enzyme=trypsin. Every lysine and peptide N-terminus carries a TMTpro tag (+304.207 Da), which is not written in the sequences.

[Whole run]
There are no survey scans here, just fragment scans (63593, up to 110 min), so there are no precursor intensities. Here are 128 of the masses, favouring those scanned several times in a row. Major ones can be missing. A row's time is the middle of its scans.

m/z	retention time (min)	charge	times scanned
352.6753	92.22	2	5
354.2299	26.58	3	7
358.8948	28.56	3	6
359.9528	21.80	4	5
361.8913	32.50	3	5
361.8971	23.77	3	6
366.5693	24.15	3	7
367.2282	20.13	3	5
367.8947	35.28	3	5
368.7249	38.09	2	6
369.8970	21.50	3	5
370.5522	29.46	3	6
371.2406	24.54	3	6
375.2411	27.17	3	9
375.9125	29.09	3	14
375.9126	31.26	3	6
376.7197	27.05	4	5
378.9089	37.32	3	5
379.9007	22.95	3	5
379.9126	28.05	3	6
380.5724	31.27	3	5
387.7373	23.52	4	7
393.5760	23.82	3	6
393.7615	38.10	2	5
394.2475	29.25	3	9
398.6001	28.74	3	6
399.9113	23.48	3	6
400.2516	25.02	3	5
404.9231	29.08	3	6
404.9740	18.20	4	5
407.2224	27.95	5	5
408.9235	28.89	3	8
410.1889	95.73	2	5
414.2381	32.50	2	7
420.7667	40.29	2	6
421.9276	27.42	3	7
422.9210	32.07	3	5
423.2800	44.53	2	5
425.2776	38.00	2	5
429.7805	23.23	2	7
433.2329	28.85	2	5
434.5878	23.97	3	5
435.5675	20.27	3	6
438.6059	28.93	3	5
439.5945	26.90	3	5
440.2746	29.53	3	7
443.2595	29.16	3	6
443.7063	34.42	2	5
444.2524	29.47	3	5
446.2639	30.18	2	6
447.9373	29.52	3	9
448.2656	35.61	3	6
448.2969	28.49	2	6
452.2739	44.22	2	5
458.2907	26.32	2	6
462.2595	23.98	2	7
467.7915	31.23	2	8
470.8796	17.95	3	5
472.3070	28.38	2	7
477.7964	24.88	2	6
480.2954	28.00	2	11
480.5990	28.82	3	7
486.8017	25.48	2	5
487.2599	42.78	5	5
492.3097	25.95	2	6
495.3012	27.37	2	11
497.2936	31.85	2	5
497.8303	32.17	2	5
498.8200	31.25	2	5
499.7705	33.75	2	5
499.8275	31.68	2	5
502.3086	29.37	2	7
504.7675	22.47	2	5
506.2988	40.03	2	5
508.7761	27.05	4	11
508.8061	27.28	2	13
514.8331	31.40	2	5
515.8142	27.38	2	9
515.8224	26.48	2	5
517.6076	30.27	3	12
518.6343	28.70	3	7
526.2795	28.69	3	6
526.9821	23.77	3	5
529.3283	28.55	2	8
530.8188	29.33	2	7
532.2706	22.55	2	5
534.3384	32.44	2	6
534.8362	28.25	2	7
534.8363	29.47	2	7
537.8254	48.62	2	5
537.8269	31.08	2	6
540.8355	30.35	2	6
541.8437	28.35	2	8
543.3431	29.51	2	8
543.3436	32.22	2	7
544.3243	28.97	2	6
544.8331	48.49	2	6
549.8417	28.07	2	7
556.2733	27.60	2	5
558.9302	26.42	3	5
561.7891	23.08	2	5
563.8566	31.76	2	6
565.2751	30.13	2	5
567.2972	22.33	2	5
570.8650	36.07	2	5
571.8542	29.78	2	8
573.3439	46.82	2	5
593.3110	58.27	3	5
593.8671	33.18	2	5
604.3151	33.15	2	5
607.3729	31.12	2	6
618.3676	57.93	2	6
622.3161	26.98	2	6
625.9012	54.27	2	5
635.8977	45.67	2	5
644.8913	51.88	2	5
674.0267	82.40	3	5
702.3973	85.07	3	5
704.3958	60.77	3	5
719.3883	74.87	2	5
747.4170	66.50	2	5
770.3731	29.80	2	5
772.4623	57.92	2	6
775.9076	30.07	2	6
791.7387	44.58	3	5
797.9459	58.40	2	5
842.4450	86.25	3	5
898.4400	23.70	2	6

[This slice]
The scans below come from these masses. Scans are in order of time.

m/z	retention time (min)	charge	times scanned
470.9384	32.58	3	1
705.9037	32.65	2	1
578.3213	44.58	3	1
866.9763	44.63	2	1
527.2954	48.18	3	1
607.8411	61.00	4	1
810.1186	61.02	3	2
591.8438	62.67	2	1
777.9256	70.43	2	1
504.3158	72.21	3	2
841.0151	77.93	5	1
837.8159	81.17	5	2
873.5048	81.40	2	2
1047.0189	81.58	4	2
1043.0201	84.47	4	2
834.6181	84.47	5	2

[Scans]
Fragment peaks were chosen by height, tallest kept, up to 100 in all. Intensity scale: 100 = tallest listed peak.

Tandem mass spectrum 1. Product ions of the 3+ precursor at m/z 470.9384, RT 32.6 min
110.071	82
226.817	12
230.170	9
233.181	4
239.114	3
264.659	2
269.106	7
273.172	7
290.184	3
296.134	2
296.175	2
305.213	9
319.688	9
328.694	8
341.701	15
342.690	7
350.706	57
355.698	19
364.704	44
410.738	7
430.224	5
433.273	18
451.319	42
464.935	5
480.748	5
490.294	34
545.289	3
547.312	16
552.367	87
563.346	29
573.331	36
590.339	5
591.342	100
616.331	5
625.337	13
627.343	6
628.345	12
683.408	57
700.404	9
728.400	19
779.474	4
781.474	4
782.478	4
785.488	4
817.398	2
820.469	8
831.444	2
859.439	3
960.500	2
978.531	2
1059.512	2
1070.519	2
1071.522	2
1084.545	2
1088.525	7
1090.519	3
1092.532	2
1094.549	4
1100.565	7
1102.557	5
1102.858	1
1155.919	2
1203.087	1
Best candidate: QGTHMTK (prob. 99%)
Annotated peaks: 451.319: y1+ | 552.367: y2+ | 683.408: y3+ | 820.469: y4+ | 410.738: y4++ | 978.531: y6+ | 433.273: b1+ | 490.294: b2+ | 591.342: b3+ | 728.400: b4+ | 364.704: b4++ | 859.439: b5+ | 430.224: b5++ | 480.748: b6++ | 573.331: b3-H2O+ | 355.698: b4-H2O++ | 563.346: a3+ | 700.404: a4+ | 831.444: a5+ | 464.935: p-H2O+++ | 239.114: TH internal | 269.106: HM internal | 296.134: GTH internal | 110.071: imm. H | 305.213: whole tag

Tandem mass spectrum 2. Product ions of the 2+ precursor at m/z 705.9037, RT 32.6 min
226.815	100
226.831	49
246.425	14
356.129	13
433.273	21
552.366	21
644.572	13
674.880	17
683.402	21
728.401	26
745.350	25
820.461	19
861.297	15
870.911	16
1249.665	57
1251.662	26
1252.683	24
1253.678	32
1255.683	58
The same neutral mass as scan 1, in a different charge state and at about the same time. Recurring here: scan 1's b1+, b4+, y2+, y3+ and y4+.
Best candidate: QGTHMTK (prob. 98%)
Annotated peaks: 552.366: y2+ | 683.402: y3+ | 820.461: y4+ | 433.273: b1+ | 728.401: b4+

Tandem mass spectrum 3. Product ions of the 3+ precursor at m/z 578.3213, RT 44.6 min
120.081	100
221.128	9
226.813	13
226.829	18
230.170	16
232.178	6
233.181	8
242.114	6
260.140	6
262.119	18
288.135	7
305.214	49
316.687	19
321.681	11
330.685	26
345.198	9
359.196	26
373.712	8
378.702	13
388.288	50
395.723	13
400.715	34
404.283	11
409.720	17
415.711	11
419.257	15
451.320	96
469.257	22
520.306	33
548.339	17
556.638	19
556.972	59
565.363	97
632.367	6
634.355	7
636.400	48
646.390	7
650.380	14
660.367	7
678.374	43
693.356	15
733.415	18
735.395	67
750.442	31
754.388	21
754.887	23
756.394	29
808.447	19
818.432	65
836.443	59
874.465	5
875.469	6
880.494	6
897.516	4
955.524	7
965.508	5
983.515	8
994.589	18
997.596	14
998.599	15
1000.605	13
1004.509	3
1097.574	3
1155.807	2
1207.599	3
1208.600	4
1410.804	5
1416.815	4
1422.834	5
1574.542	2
Best candidate: GGTGTGTFNANK (prob. 99%)
Annotated peaks: 451.320: y1+ | 565.363: y2+ | 636.400: y3+ | 750.442: y4+ | 897.516: y5+ | 419.257: b2+ | 520.306: b3+ | 678.374: b5+ | 735.395: b6+ | 836.443: b7+ | 983.515: b8+ | 548.339: y2-NH3+ | 733.415: y4-NH3+ | 660.367: b5-H2O+ | 818.432: b7-H2O+ | 965.508: b8-H2O+ | 650.380: a5+ | 808.447: a7+ | 262.119: FN internal | 120.081: imm. F | 305.214: whole tag

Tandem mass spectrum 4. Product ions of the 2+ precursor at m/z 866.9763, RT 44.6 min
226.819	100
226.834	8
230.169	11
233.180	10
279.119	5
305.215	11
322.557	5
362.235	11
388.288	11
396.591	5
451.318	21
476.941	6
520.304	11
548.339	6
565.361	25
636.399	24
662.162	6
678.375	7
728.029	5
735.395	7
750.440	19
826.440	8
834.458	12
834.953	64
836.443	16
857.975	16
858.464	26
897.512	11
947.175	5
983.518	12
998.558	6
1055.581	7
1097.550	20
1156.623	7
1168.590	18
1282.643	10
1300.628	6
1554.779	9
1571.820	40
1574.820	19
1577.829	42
The same neutral mass as scan 3, at another charge and at about the same time. Shared peaks include that scan's b6+, b7+, b8+, y1+, y2+, y3+, y4+ and y5+.
Best candidate: GGTGTGTFNANK (prob. 99%)
Annotated peaks: 451.318: y1+ | 565.361: y2+ | 636.399: y3+ | 750.440: y4+ | 897.512: y5+ | 998.558: y6+ | 1055.581: y7+ | 1156.623: y8+ | 362.235: b1+ | 520.304: b3+ | 678.375: b5+ | 735.395: b6+ | 836.443: b7+ | 983.518: b8+ | 1097.550: b9+ | 1168.590: b10+ | 1282.643: b11+ | 548.339: y2-NH3+ | 857.975: p-H2O++ | 858.464: p-NH3++ | 305.215: whole tag

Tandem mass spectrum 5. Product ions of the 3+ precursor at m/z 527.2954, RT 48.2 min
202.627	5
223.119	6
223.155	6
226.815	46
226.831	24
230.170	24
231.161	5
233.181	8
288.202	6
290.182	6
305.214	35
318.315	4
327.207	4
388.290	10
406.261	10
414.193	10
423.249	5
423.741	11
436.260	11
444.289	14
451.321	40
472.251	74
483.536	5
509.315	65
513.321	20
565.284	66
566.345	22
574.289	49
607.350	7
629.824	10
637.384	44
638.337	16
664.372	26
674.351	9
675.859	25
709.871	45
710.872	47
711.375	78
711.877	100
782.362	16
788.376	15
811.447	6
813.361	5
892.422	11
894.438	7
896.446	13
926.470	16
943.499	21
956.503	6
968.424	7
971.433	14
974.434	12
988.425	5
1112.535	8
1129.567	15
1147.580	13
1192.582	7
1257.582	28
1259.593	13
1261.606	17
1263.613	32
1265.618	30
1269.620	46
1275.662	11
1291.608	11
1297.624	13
Best candidate: RYGFDADK (prob. 80%)
Annotated peaks: 451.321: y1+ | 566.345: y2+ | 637.384: y3+ | 956.503: y6+ | 231.161: b1++ | 943.499: b5+ | 472.251: b5++ | 1129.567: b7+ | 565.284: b7++ | 607.350: b2-NH3+ | 664.372: b3-NH3+ | 811.447: b4-NH3+ | 926.470: b5-NH3+ | 1112.535: b7-NH3+ | 305.214: whole tag

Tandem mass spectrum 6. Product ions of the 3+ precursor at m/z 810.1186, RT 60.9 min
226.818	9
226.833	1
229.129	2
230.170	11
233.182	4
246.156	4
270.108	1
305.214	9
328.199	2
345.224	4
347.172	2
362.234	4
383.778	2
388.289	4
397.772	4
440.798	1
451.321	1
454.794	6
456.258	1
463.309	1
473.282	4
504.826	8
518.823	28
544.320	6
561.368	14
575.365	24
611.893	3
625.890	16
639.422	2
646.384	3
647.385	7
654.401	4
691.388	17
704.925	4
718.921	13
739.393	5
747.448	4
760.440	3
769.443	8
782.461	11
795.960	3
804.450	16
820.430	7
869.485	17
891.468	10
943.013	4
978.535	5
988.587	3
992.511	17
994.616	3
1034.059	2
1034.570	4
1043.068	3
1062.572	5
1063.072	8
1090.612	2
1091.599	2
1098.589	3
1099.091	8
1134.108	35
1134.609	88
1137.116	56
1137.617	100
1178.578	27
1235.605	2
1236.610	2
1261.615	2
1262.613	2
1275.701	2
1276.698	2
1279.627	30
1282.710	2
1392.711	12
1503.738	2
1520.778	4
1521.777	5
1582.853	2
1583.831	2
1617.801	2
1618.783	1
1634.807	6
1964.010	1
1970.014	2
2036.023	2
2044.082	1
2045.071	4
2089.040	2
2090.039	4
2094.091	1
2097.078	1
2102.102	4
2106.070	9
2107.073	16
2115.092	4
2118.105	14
Best candidate: GKNQLTGETAEFAQVAR (prob. 99%)
Annotated peaks: 246.156: y2+ | 345.224: y3+ | 473.282: y4+ | 544.320: y5+ | 691.388: y6+ | 820.430: y7+ | 891.468: y8+ | 992.511: y9+ | 1178.578: y11+ | 1279.627: y12+ | 1392.711: y13+ | 1520.778: y14+ | 1634.807: y15+ | 1034.059: y16++ | 362.234: b1+ | 397.772: b2++ | 454.794: b3++ | 518.823: b4++ | 575.365: b5++ | 625.890: b6++ | 654.401: b7++ | 718.921: b8++ | 769.443: b9++ | 869.485: b11++ | 943.013: b12++ | 978.535: b13++ | 229.129: y2-NH3+ | 328.199: y3-NH3+ | 456.258: y4-NH3+ | 1261.615: y12-H2O+ | 1503.738: y14-NH3+ | 760.440: b9-H2O++ | 795.960: b10-H2O++ | 804.450: p-NH3+++ | 347.172: FAQ internal | 305.214: whole tag | 1034.570: y16++ iso1 | 1262.613: y12-H2O+ iso1 | 1521.777: y14+ iso1

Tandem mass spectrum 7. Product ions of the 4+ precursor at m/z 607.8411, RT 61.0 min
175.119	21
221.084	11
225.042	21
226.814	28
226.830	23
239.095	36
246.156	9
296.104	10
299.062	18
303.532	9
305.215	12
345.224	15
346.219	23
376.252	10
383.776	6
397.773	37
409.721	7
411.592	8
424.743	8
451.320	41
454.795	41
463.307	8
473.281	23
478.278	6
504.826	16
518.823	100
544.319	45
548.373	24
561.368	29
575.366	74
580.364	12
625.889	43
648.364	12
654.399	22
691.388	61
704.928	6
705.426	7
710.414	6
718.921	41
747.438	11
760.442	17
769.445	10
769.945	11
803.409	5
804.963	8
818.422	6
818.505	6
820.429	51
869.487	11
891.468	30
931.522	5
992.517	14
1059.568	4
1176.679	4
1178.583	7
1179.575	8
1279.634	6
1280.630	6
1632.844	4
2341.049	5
Same neutral mass as scan 6, at another charge and at about the same time. The peaks in common include that scan's y4+, y5+, y6+, y7+, y8+, y9+, y11+ and y12+.
Best candidate: GKNQLTGETAEFAQVAR (prob. 99%)
Annotated peaks: 175.119: y1+ | 246.156: y2+ | 345.224: y3+ | 473.281: y4+ | 544.319: y5+ | 691.388: y6+ | 820.429: y7+ | 891.468: y8+ | 992.517: y9+ | 1178.583: y11+ | 1279.634: y12+ | 397.773: b2++ | 454.795: b3++ | 518.823: b4++ | 575.366: b5++ | 625.889: b6++ | 654.399: b7++ | 718.921: b8++ | 769.445: b9++ | 804.963: b10++ | 869.487: b11++ | 803.409: y7-NH3+ | 710.414: b8-NH3++ | 760.442: b9-H2O++ | 305.215: whole tag | 769.945: b9++ iso1 | 1280.630: y12+ iso1

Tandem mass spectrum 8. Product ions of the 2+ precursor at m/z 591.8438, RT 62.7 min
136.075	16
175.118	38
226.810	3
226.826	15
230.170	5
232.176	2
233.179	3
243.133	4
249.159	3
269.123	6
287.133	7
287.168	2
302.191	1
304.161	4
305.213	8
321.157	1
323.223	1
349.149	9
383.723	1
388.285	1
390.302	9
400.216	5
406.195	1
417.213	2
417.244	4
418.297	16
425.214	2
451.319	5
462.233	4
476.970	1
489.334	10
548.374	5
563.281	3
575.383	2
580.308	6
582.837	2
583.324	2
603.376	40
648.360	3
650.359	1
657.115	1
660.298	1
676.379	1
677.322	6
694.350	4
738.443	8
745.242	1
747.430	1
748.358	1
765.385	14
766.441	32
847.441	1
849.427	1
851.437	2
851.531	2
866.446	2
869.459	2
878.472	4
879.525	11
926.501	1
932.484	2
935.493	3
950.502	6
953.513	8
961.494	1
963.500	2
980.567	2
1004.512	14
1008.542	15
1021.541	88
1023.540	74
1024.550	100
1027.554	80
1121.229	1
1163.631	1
Best candidate: IANYLER (prob. 99%)
Annotated peaks: 175.118: y1+ | 304.161: y2+ | 417.244: y3+ | 580.308: y4+ | 694.350: y5+ | 765.385: y6+ | 418.297: b1+ | 489.334: b2+ | 603.376: b3+ | 766.441: b4+ | 879.525: b5+ | 287.133: y2-NH3+ | 400.216: y3-NH3+ | 563.281: y4-NH3+ | 677.322: y5-NH3+ | 748.358: y6-NH3+ | 390.302: a1+ | 575.383: a3+ | 738.443: a4+ | 851.531: a5+ | 582.837: p-H2O++ | 583.324: p-NH3++ | 349.149: ANY internal | 406.195: YLE internal | 462.233: ANYL internal | 136.075: imm. Y | 305.213: whole tag

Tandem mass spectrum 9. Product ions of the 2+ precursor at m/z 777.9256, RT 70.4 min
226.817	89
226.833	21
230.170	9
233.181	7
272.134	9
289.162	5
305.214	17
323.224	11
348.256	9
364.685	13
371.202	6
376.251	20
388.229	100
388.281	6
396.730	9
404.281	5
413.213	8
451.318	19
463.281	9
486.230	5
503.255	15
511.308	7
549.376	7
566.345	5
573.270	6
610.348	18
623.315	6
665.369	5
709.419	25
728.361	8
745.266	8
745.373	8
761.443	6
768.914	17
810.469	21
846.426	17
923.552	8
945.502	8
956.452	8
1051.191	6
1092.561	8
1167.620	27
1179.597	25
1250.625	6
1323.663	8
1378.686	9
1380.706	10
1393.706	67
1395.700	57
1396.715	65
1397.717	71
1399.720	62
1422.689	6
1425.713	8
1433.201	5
Best candidate: ASFVTLQ[Deamidated]DVGGR (prob. 99%)
Annotated peaks: 289.162: y3+ | 388.229: y4+ | 503.255: y5+ | 745.373: y7+ | 846.426: y8+ | 945.502: y9+ | 1092.561: y10+ | 1179.597: y11+ | 376.251: b1+ | 463.281: b2+ | 610.348: b3+ | 709.419: b4+ | 810.469: b5+ | 923.552: b6+ | 1167.620: b8+ | 1380.706: b11+ | 272.134: y3-NH3+ | 371.202: y4-NH3+ | 486.230: y5-NH3+ | 728.361: y7-NH3+ | 364.685: y7-NH3++ | 348.256: a1+ | 768.914: p-H2O++ | 305.214: whole tag

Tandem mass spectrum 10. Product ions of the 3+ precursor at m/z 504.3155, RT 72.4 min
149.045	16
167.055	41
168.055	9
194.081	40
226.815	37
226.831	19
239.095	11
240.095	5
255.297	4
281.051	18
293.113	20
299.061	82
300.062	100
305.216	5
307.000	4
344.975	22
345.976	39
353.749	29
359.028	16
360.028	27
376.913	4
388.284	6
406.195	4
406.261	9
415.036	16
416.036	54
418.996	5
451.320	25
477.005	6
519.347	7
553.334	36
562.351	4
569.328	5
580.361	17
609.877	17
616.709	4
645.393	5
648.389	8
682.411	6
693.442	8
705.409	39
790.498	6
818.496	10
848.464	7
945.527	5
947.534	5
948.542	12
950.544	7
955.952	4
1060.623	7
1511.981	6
Best candidate: TLEGIIEK (prob. 99%)
Annotated peaks: 451.320: y1+ | 580.361: y2+ | 693.442: y3+ | 553.334: y7++ | 406.261: b1+ | 519.347: b2+ | 648.389: b3+ | 705.409: b4+ | 818.496: b5+ | 1060.623: b7+ | 562.351: y2-H2O+ | 790.498: a5+ | 305.216: whole tag

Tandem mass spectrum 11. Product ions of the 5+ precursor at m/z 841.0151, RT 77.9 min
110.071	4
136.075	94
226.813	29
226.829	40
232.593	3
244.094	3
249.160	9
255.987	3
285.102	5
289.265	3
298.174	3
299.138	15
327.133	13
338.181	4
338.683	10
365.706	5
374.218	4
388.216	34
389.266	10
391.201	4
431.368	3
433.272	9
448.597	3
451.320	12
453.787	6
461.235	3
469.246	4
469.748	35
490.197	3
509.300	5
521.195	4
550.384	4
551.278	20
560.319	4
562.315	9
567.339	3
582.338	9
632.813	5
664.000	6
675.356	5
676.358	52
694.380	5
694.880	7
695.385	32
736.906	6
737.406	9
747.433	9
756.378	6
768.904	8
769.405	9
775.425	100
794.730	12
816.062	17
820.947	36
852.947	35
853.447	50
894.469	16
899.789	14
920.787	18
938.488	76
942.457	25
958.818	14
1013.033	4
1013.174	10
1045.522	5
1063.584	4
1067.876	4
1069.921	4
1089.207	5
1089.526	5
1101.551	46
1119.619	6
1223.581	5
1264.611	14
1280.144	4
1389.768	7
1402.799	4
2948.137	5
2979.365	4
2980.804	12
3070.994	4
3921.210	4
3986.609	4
Best candidate: QENVYYYITTLNENYHM[Oxidation]PAM[Oxidation]PEGAEEGIRK (prob. 90%)
Annotated peaks: 451.320: y1+ | 389.266: y4++ | 453.787: y5++ | 582.338: y8++ | 1389.768: y10+ | 695.385: y10++ | 768.904: y11++ | 852.947: y13++ | 433.272: b1+ | 562.315: b2+ | 676.358: b3+ | 775.425: b4+ | 938.488: b5+ | 1101.551: b6+ | 1264.611: b7+ | 509.300: y6-H2O++ | 736.906: y11-CH4SO++ | 820.947: y13-CH4SO++ | 747.433: a4+ | 244.094: EN internal | 285.102: HM[Oxidation] internal | 299.138: YY-CO internal | 327.133: YY internal | 490.197: YYY internal | 521.195: NENY internal | 110.071: imm. H | 136.075: imm. Y | 737.406: y11-CH4SO++ iso1 | 769.405: y11++ iso1 | 853.447: y13++ iso1

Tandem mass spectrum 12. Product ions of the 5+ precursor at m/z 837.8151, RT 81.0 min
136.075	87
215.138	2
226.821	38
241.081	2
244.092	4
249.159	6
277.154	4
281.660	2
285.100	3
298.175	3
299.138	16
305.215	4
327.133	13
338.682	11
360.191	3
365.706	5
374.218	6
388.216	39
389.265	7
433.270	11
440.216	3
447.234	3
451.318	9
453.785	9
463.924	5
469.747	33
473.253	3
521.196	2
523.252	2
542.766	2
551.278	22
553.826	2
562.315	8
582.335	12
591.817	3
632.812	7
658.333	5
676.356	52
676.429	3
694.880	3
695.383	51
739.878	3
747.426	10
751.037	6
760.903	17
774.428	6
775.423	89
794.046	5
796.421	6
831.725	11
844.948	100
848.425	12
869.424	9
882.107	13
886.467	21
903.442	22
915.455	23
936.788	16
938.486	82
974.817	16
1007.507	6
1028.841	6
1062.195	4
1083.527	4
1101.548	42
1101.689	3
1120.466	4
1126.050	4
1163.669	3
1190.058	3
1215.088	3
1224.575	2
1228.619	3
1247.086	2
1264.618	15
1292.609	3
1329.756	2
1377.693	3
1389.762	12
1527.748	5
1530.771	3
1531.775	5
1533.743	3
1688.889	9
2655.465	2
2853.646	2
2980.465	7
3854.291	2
Against scan 11, this peptide measures about 16.00 Da lighter. Recurring here: that scan's b6+, b7+, y1+, y4++, y5++, y8++, y10+ and y10++. Shifted by that mass, divided by the ion's charge: scan 11's y11++ to 760.903, y13++ to 844.948.
Best candidate: QENVYYYITTLNENYHM[Oxidation]PAMPEGAEEGIRK (prob. 99%)
Annotated peaks: 451.318: y1+ | 389.265: y4++ | 453.785: y5++ | 553.826: y7++ | 1163.669: y8+ | 582.335: y8++ | 1389.762: y10+ | 695.383: y10++ | 463.924: y10+++ | 760.903: y11++ | 796.421: y12++ | 1688.889: y13+ | 844.948: y13++ | 658.333: y15+++ | 1190.058: y18++ | 1247.086: y19++ | 831.725: y19+++ | 869.424: y20+++ | 936.788: y22+++ | 1028.841: y24+++ | 433.270: b1+ | 562.315: b2+ | 676.356: b3+ | 775.423: b4+ | 938.486: b5+ | 1101.548: b6+ | 1264.618: b7+ | 1377.693: b8+ | 1215.088: y19-CH4SO++ | 1533.743: y24-H2O++ | 747.426: a4+ | 215.138: IT internal | 244.092: EN internal | 249.159: YI-CO internal | 277.154: YI internal | 285.100: HM[Oxidation] internal | 299.138: YY-CO internal | 327.133: YY internal | 440.216: YYI internal | 521.196: NENY internal | 136.075: imm. Y | 305.215: whole tag

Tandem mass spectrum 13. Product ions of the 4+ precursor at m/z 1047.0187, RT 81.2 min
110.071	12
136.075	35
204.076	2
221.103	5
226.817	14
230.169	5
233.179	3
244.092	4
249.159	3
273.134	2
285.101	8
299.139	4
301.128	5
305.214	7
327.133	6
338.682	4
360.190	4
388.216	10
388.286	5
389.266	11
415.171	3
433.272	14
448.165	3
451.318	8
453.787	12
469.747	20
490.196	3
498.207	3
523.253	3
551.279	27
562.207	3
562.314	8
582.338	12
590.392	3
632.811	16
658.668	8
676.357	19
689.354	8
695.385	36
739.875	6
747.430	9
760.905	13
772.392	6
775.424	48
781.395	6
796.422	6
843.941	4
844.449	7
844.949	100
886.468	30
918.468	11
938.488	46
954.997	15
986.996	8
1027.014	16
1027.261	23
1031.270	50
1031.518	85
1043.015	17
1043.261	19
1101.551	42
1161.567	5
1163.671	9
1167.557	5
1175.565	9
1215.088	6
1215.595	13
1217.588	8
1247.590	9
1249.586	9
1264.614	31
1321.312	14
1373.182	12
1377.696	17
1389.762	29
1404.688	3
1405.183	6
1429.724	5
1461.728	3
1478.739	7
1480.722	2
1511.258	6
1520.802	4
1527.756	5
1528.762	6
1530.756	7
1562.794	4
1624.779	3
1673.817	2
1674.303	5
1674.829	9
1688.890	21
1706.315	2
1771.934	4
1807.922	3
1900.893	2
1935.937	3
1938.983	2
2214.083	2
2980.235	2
Same neutral mass as scan 12, at another charge and at about the same time. The peaks in common include that scan's y8+, y8++, y10+, y10++, y11++, y12++, y13+ and y13++.
Best candidate: QENVYYYITTLNENYHM[Oxidation]PAMPEGAEEGIRK (prob. 99%)
Annotated peaks: 451.318: y1+ | 389.266: y4++ | 453.787: y5++ | 1163.671: y8+ | 582.338: y8++ | 1389.762: y10+ | 695.385: y10++ | 1520.802: y11+ | 760.905: y11++ | 796.422: y12++ | 1688.890: y13+ | 844.949: y13++ | 918.468: y14++ | 986.996: y15++ | 1404.688: y22++ | 433.272: b1+ | 562.314: b2+ | 676.357: b3+ | 775.424: b4+ | 938.488: b5+ | 1101.551: b6+ | 1264.614: b7+ | 1377.696: b8+ | 1478.739: b9+ | 1175.565: b16++ | 590.392: y2-NH3+ | 1771.934: y14-CH4SO+ | 886.468: y14-CH4SO++ | 954.997: y15-CH4SO++ | 1247.590: b7-NH3+ | 1461.728: b9-NH3+ | 747.430: a4+ | 244.092: EN internal | 273.134: YH-CO internal | 285.101: HM[Oxidation] internal | 299.139: YY-CO internal | 301.128: YH internal | 327.133: YY internal | 415.171: NYH internal | 448.165: YHM[Oxidation] internal | 490.196: YYY internal | 562.207: NYHM[Oxidation] internal | 110.071: imm. H | 136.075: imm. Y | 305.214: whole tag | 1405.183: y22++ iso1

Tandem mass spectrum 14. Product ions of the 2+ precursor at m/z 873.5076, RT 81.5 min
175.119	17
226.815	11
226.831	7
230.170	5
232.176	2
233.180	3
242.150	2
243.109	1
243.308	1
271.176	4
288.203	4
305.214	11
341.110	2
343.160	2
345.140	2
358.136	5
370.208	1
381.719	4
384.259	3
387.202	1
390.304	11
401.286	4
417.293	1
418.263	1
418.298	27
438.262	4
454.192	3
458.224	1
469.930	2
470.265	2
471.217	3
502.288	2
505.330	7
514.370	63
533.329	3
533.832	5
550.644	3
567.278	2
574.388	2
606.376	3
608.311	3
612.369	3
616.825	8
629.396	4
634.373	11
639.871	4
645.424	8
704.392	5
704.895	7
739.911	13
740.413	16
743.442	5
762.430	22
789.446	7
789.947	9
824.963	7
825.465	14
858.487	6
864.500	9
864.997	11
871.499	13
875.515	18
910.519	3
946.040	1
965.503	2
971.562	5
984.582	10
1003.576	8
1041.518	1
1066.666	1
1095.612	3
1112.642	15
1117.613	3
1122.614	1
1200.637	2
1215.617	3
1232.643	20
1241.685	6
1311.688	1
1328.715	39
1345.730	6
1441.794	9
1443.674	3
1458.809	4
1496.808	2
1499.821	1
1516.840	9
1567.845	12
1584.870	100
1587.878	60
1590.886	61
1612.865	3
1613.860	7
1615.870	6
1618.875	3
Best candidate: LSEQIQNDLLLR (prob. 99%)
Annotated peaks: 175.119: y1+ | 288.203: y2+ | 401.286: y3+ | 514.370: y4+ | 629.396: y5+ | 743.442: y6+ | 871.499: y7+ | 984.582: y8+ | 1112.642: y9+ | 1241.685: y10+ | 1328.715: y11+ | 418.298: b1+ | 505.330: b2+ | 634.373: b3+ | 762.430: b4+ | 875.515: b5+ | 1003.576: b6+ | 1117.613: b7+ | 1232.643: b8+ | 1345.730: b9+ | 1458.809: b10+ | 271.176: y2-NH3+ | 384.259: y3-NH3+ | 612.369: y5-NH3+ | 1095.612: y9-NH3+ | 1311.688: y11-NH3+ | 858.487: b5-NH3+ | 1215.617: b8-NH3+ | 1441.794: b10-NH3+ | 390.304: a1+ | 606.376: a3+ | 864.500: p-H2O++ | 864.997: p-NH3++ | 242.150: QI internal | 243.109: QN internal | 343.160: NDL internal | 345.140: SEQ internal | 358.136: QND internal | 370.208: QIQ internal | 458.224: SEQI internal | 471.217: IQND internal | 305.214: whole tag

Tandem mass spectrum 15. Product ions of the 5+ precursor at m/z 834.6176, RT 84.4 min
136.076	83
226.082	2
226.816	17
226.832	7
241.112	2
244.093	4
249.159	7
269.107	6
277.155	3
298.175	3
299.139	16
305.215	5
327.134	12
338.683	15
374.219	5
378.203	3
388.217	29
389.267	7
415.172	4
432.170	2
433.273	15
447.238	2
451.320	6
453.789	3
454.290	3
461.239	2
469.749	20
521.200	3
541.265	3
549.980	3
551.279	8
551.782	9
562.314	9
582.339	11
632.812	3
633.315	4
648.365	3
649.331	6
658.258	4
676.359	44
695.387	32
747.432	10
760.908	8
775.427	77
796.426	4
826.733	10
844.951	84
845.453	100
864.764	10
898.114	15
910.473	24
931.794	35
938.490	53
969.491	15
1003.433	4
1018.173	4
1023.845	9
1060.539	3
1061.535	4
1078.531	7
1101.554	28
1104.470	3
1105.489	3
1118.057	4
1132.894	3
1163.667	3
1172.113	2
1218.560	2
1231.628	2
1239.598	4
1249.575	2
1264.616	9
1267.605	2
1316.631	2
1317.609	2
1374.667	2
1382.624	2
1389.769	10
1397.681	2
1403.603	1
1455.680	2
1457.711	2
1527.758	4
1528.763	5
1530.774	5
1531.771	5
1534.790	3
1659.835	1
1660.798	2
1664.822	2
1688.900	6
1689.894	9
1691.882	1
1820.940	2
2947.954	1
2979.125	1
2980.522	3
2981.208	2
Compared with scan 12, this peptide measures about 15.99 Da lighter. Shared peaks include that scan's y8+, y8++, y10+, y10++, y11++, y12++, y13+ and y13++.
Best candidate: QENVYYYITTLNENYHMPAMPEGAEEGIRK (prob. 99%)
Annotated peaks: 451.320: y1+ | 389.267: y4++ | 453.789: y5++ | 1163.667: y8+ | 582.339: y8++ | 1389.769: y10+ | 695.387: y10++ | 760.908: y11++ | 796.426: y12++ | 1688.900: y13+ | 844.951: y13++ | 910.473: y14++ | 1060.539: y16++ | 433.273: b1+ | 562.314: b2+ | 676.359: b3+ | 775.427: b4+ | 938.490: b5+ | 1101.554: b6+ | 1264.616: b7+ | 1316.631: b19-NH3++ | 648.365: a3+ | 747.432: a4+ | 226.082: EN-H2O internal | 241.112: HM-CO internal | 244.093: EN internal | 249.159: YI-CO internal | 269.107: HM internal | 277.155: YI internal | 299.139: YY-CO internal | 327.134: YY internal | 378.203: YIT internal | 415.172: NYH internal | 432.170: YHM internal | 521.200: NENY internal | 541.265: YYIT internal | 136.076: imm. Y | 305.215: whole tag | 454.290: y5++ iso1 | 845.453: y13++ iso1 | 1689.894: y13+ iso1

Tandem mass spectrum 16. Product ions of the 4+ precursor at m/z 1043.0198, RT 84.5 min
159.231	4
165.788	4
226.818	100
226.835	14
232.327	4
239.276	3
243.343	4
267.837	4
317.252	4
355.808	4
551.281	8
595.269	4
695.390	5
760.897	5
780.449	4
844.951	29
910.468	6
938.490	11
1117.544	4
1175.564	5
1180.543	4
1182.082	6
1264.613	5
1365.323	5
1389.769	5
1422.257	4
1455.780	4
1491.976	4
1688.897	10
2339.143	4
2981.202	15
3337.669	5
The same neutral mass as scan 15, in a different charge state and at about the same time. Recurring here: that scan's b5+, b7+, y10+, y10++, y11++, y13+, y13++ and y14++.
Best candidate: QENVYYYITTLNENYHMPAMPEGAEEGIRK (prob. 90%)
Annotated peaks: 1389.769: y10+ | 695.390: y10++ | 760.897: y11++ | 1688.897: y13+ | 844.951: y13++ | 910.468: y14++ | 1117.544: y17++ | 1182.082: y18++ | 938.490: b5+ | 1264.613: b7+ | 1175.564: b16++

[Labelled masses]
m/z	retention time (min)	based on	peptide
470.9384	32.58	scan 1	QGTHMTK
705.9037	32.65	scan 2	QGTHMTK
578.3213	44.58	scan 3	GGTGTGTFNANK
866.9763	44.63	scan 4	GGTGTGTFNANK
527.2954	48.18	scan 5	RYGFDADK (uncertain)
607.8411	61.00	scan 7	GKNQLTGETAEFAQVAR
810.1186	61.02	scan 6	GKNQLTGETAEFAQVAR
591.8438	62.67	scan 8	IANYLER
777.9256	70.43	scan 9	ASFVTLQ[Deamidated]DVGGR
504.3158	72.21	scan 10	TLEGIIEK
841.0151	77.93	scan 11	QENVYYYITTLNENYHM[Oxidation]PAM[Oxidation]PEGAEEGIRK
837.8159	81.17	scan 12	QENVYYYITTLNENYHM[Oxidation]PAMPEGAEEGIRK
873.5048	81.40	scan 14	LSEQIQNDLLLR
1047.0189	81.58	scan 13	QENVYYYITTLNENYHM[Oxidation]PAMPEGAEEGIRK
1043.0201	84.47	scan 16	QENVYYYITTLNENYHMPAMPEGAEEGIRK
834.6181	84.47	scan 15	QENVYYYITTLNENYHMPAMPEGAEEGIRK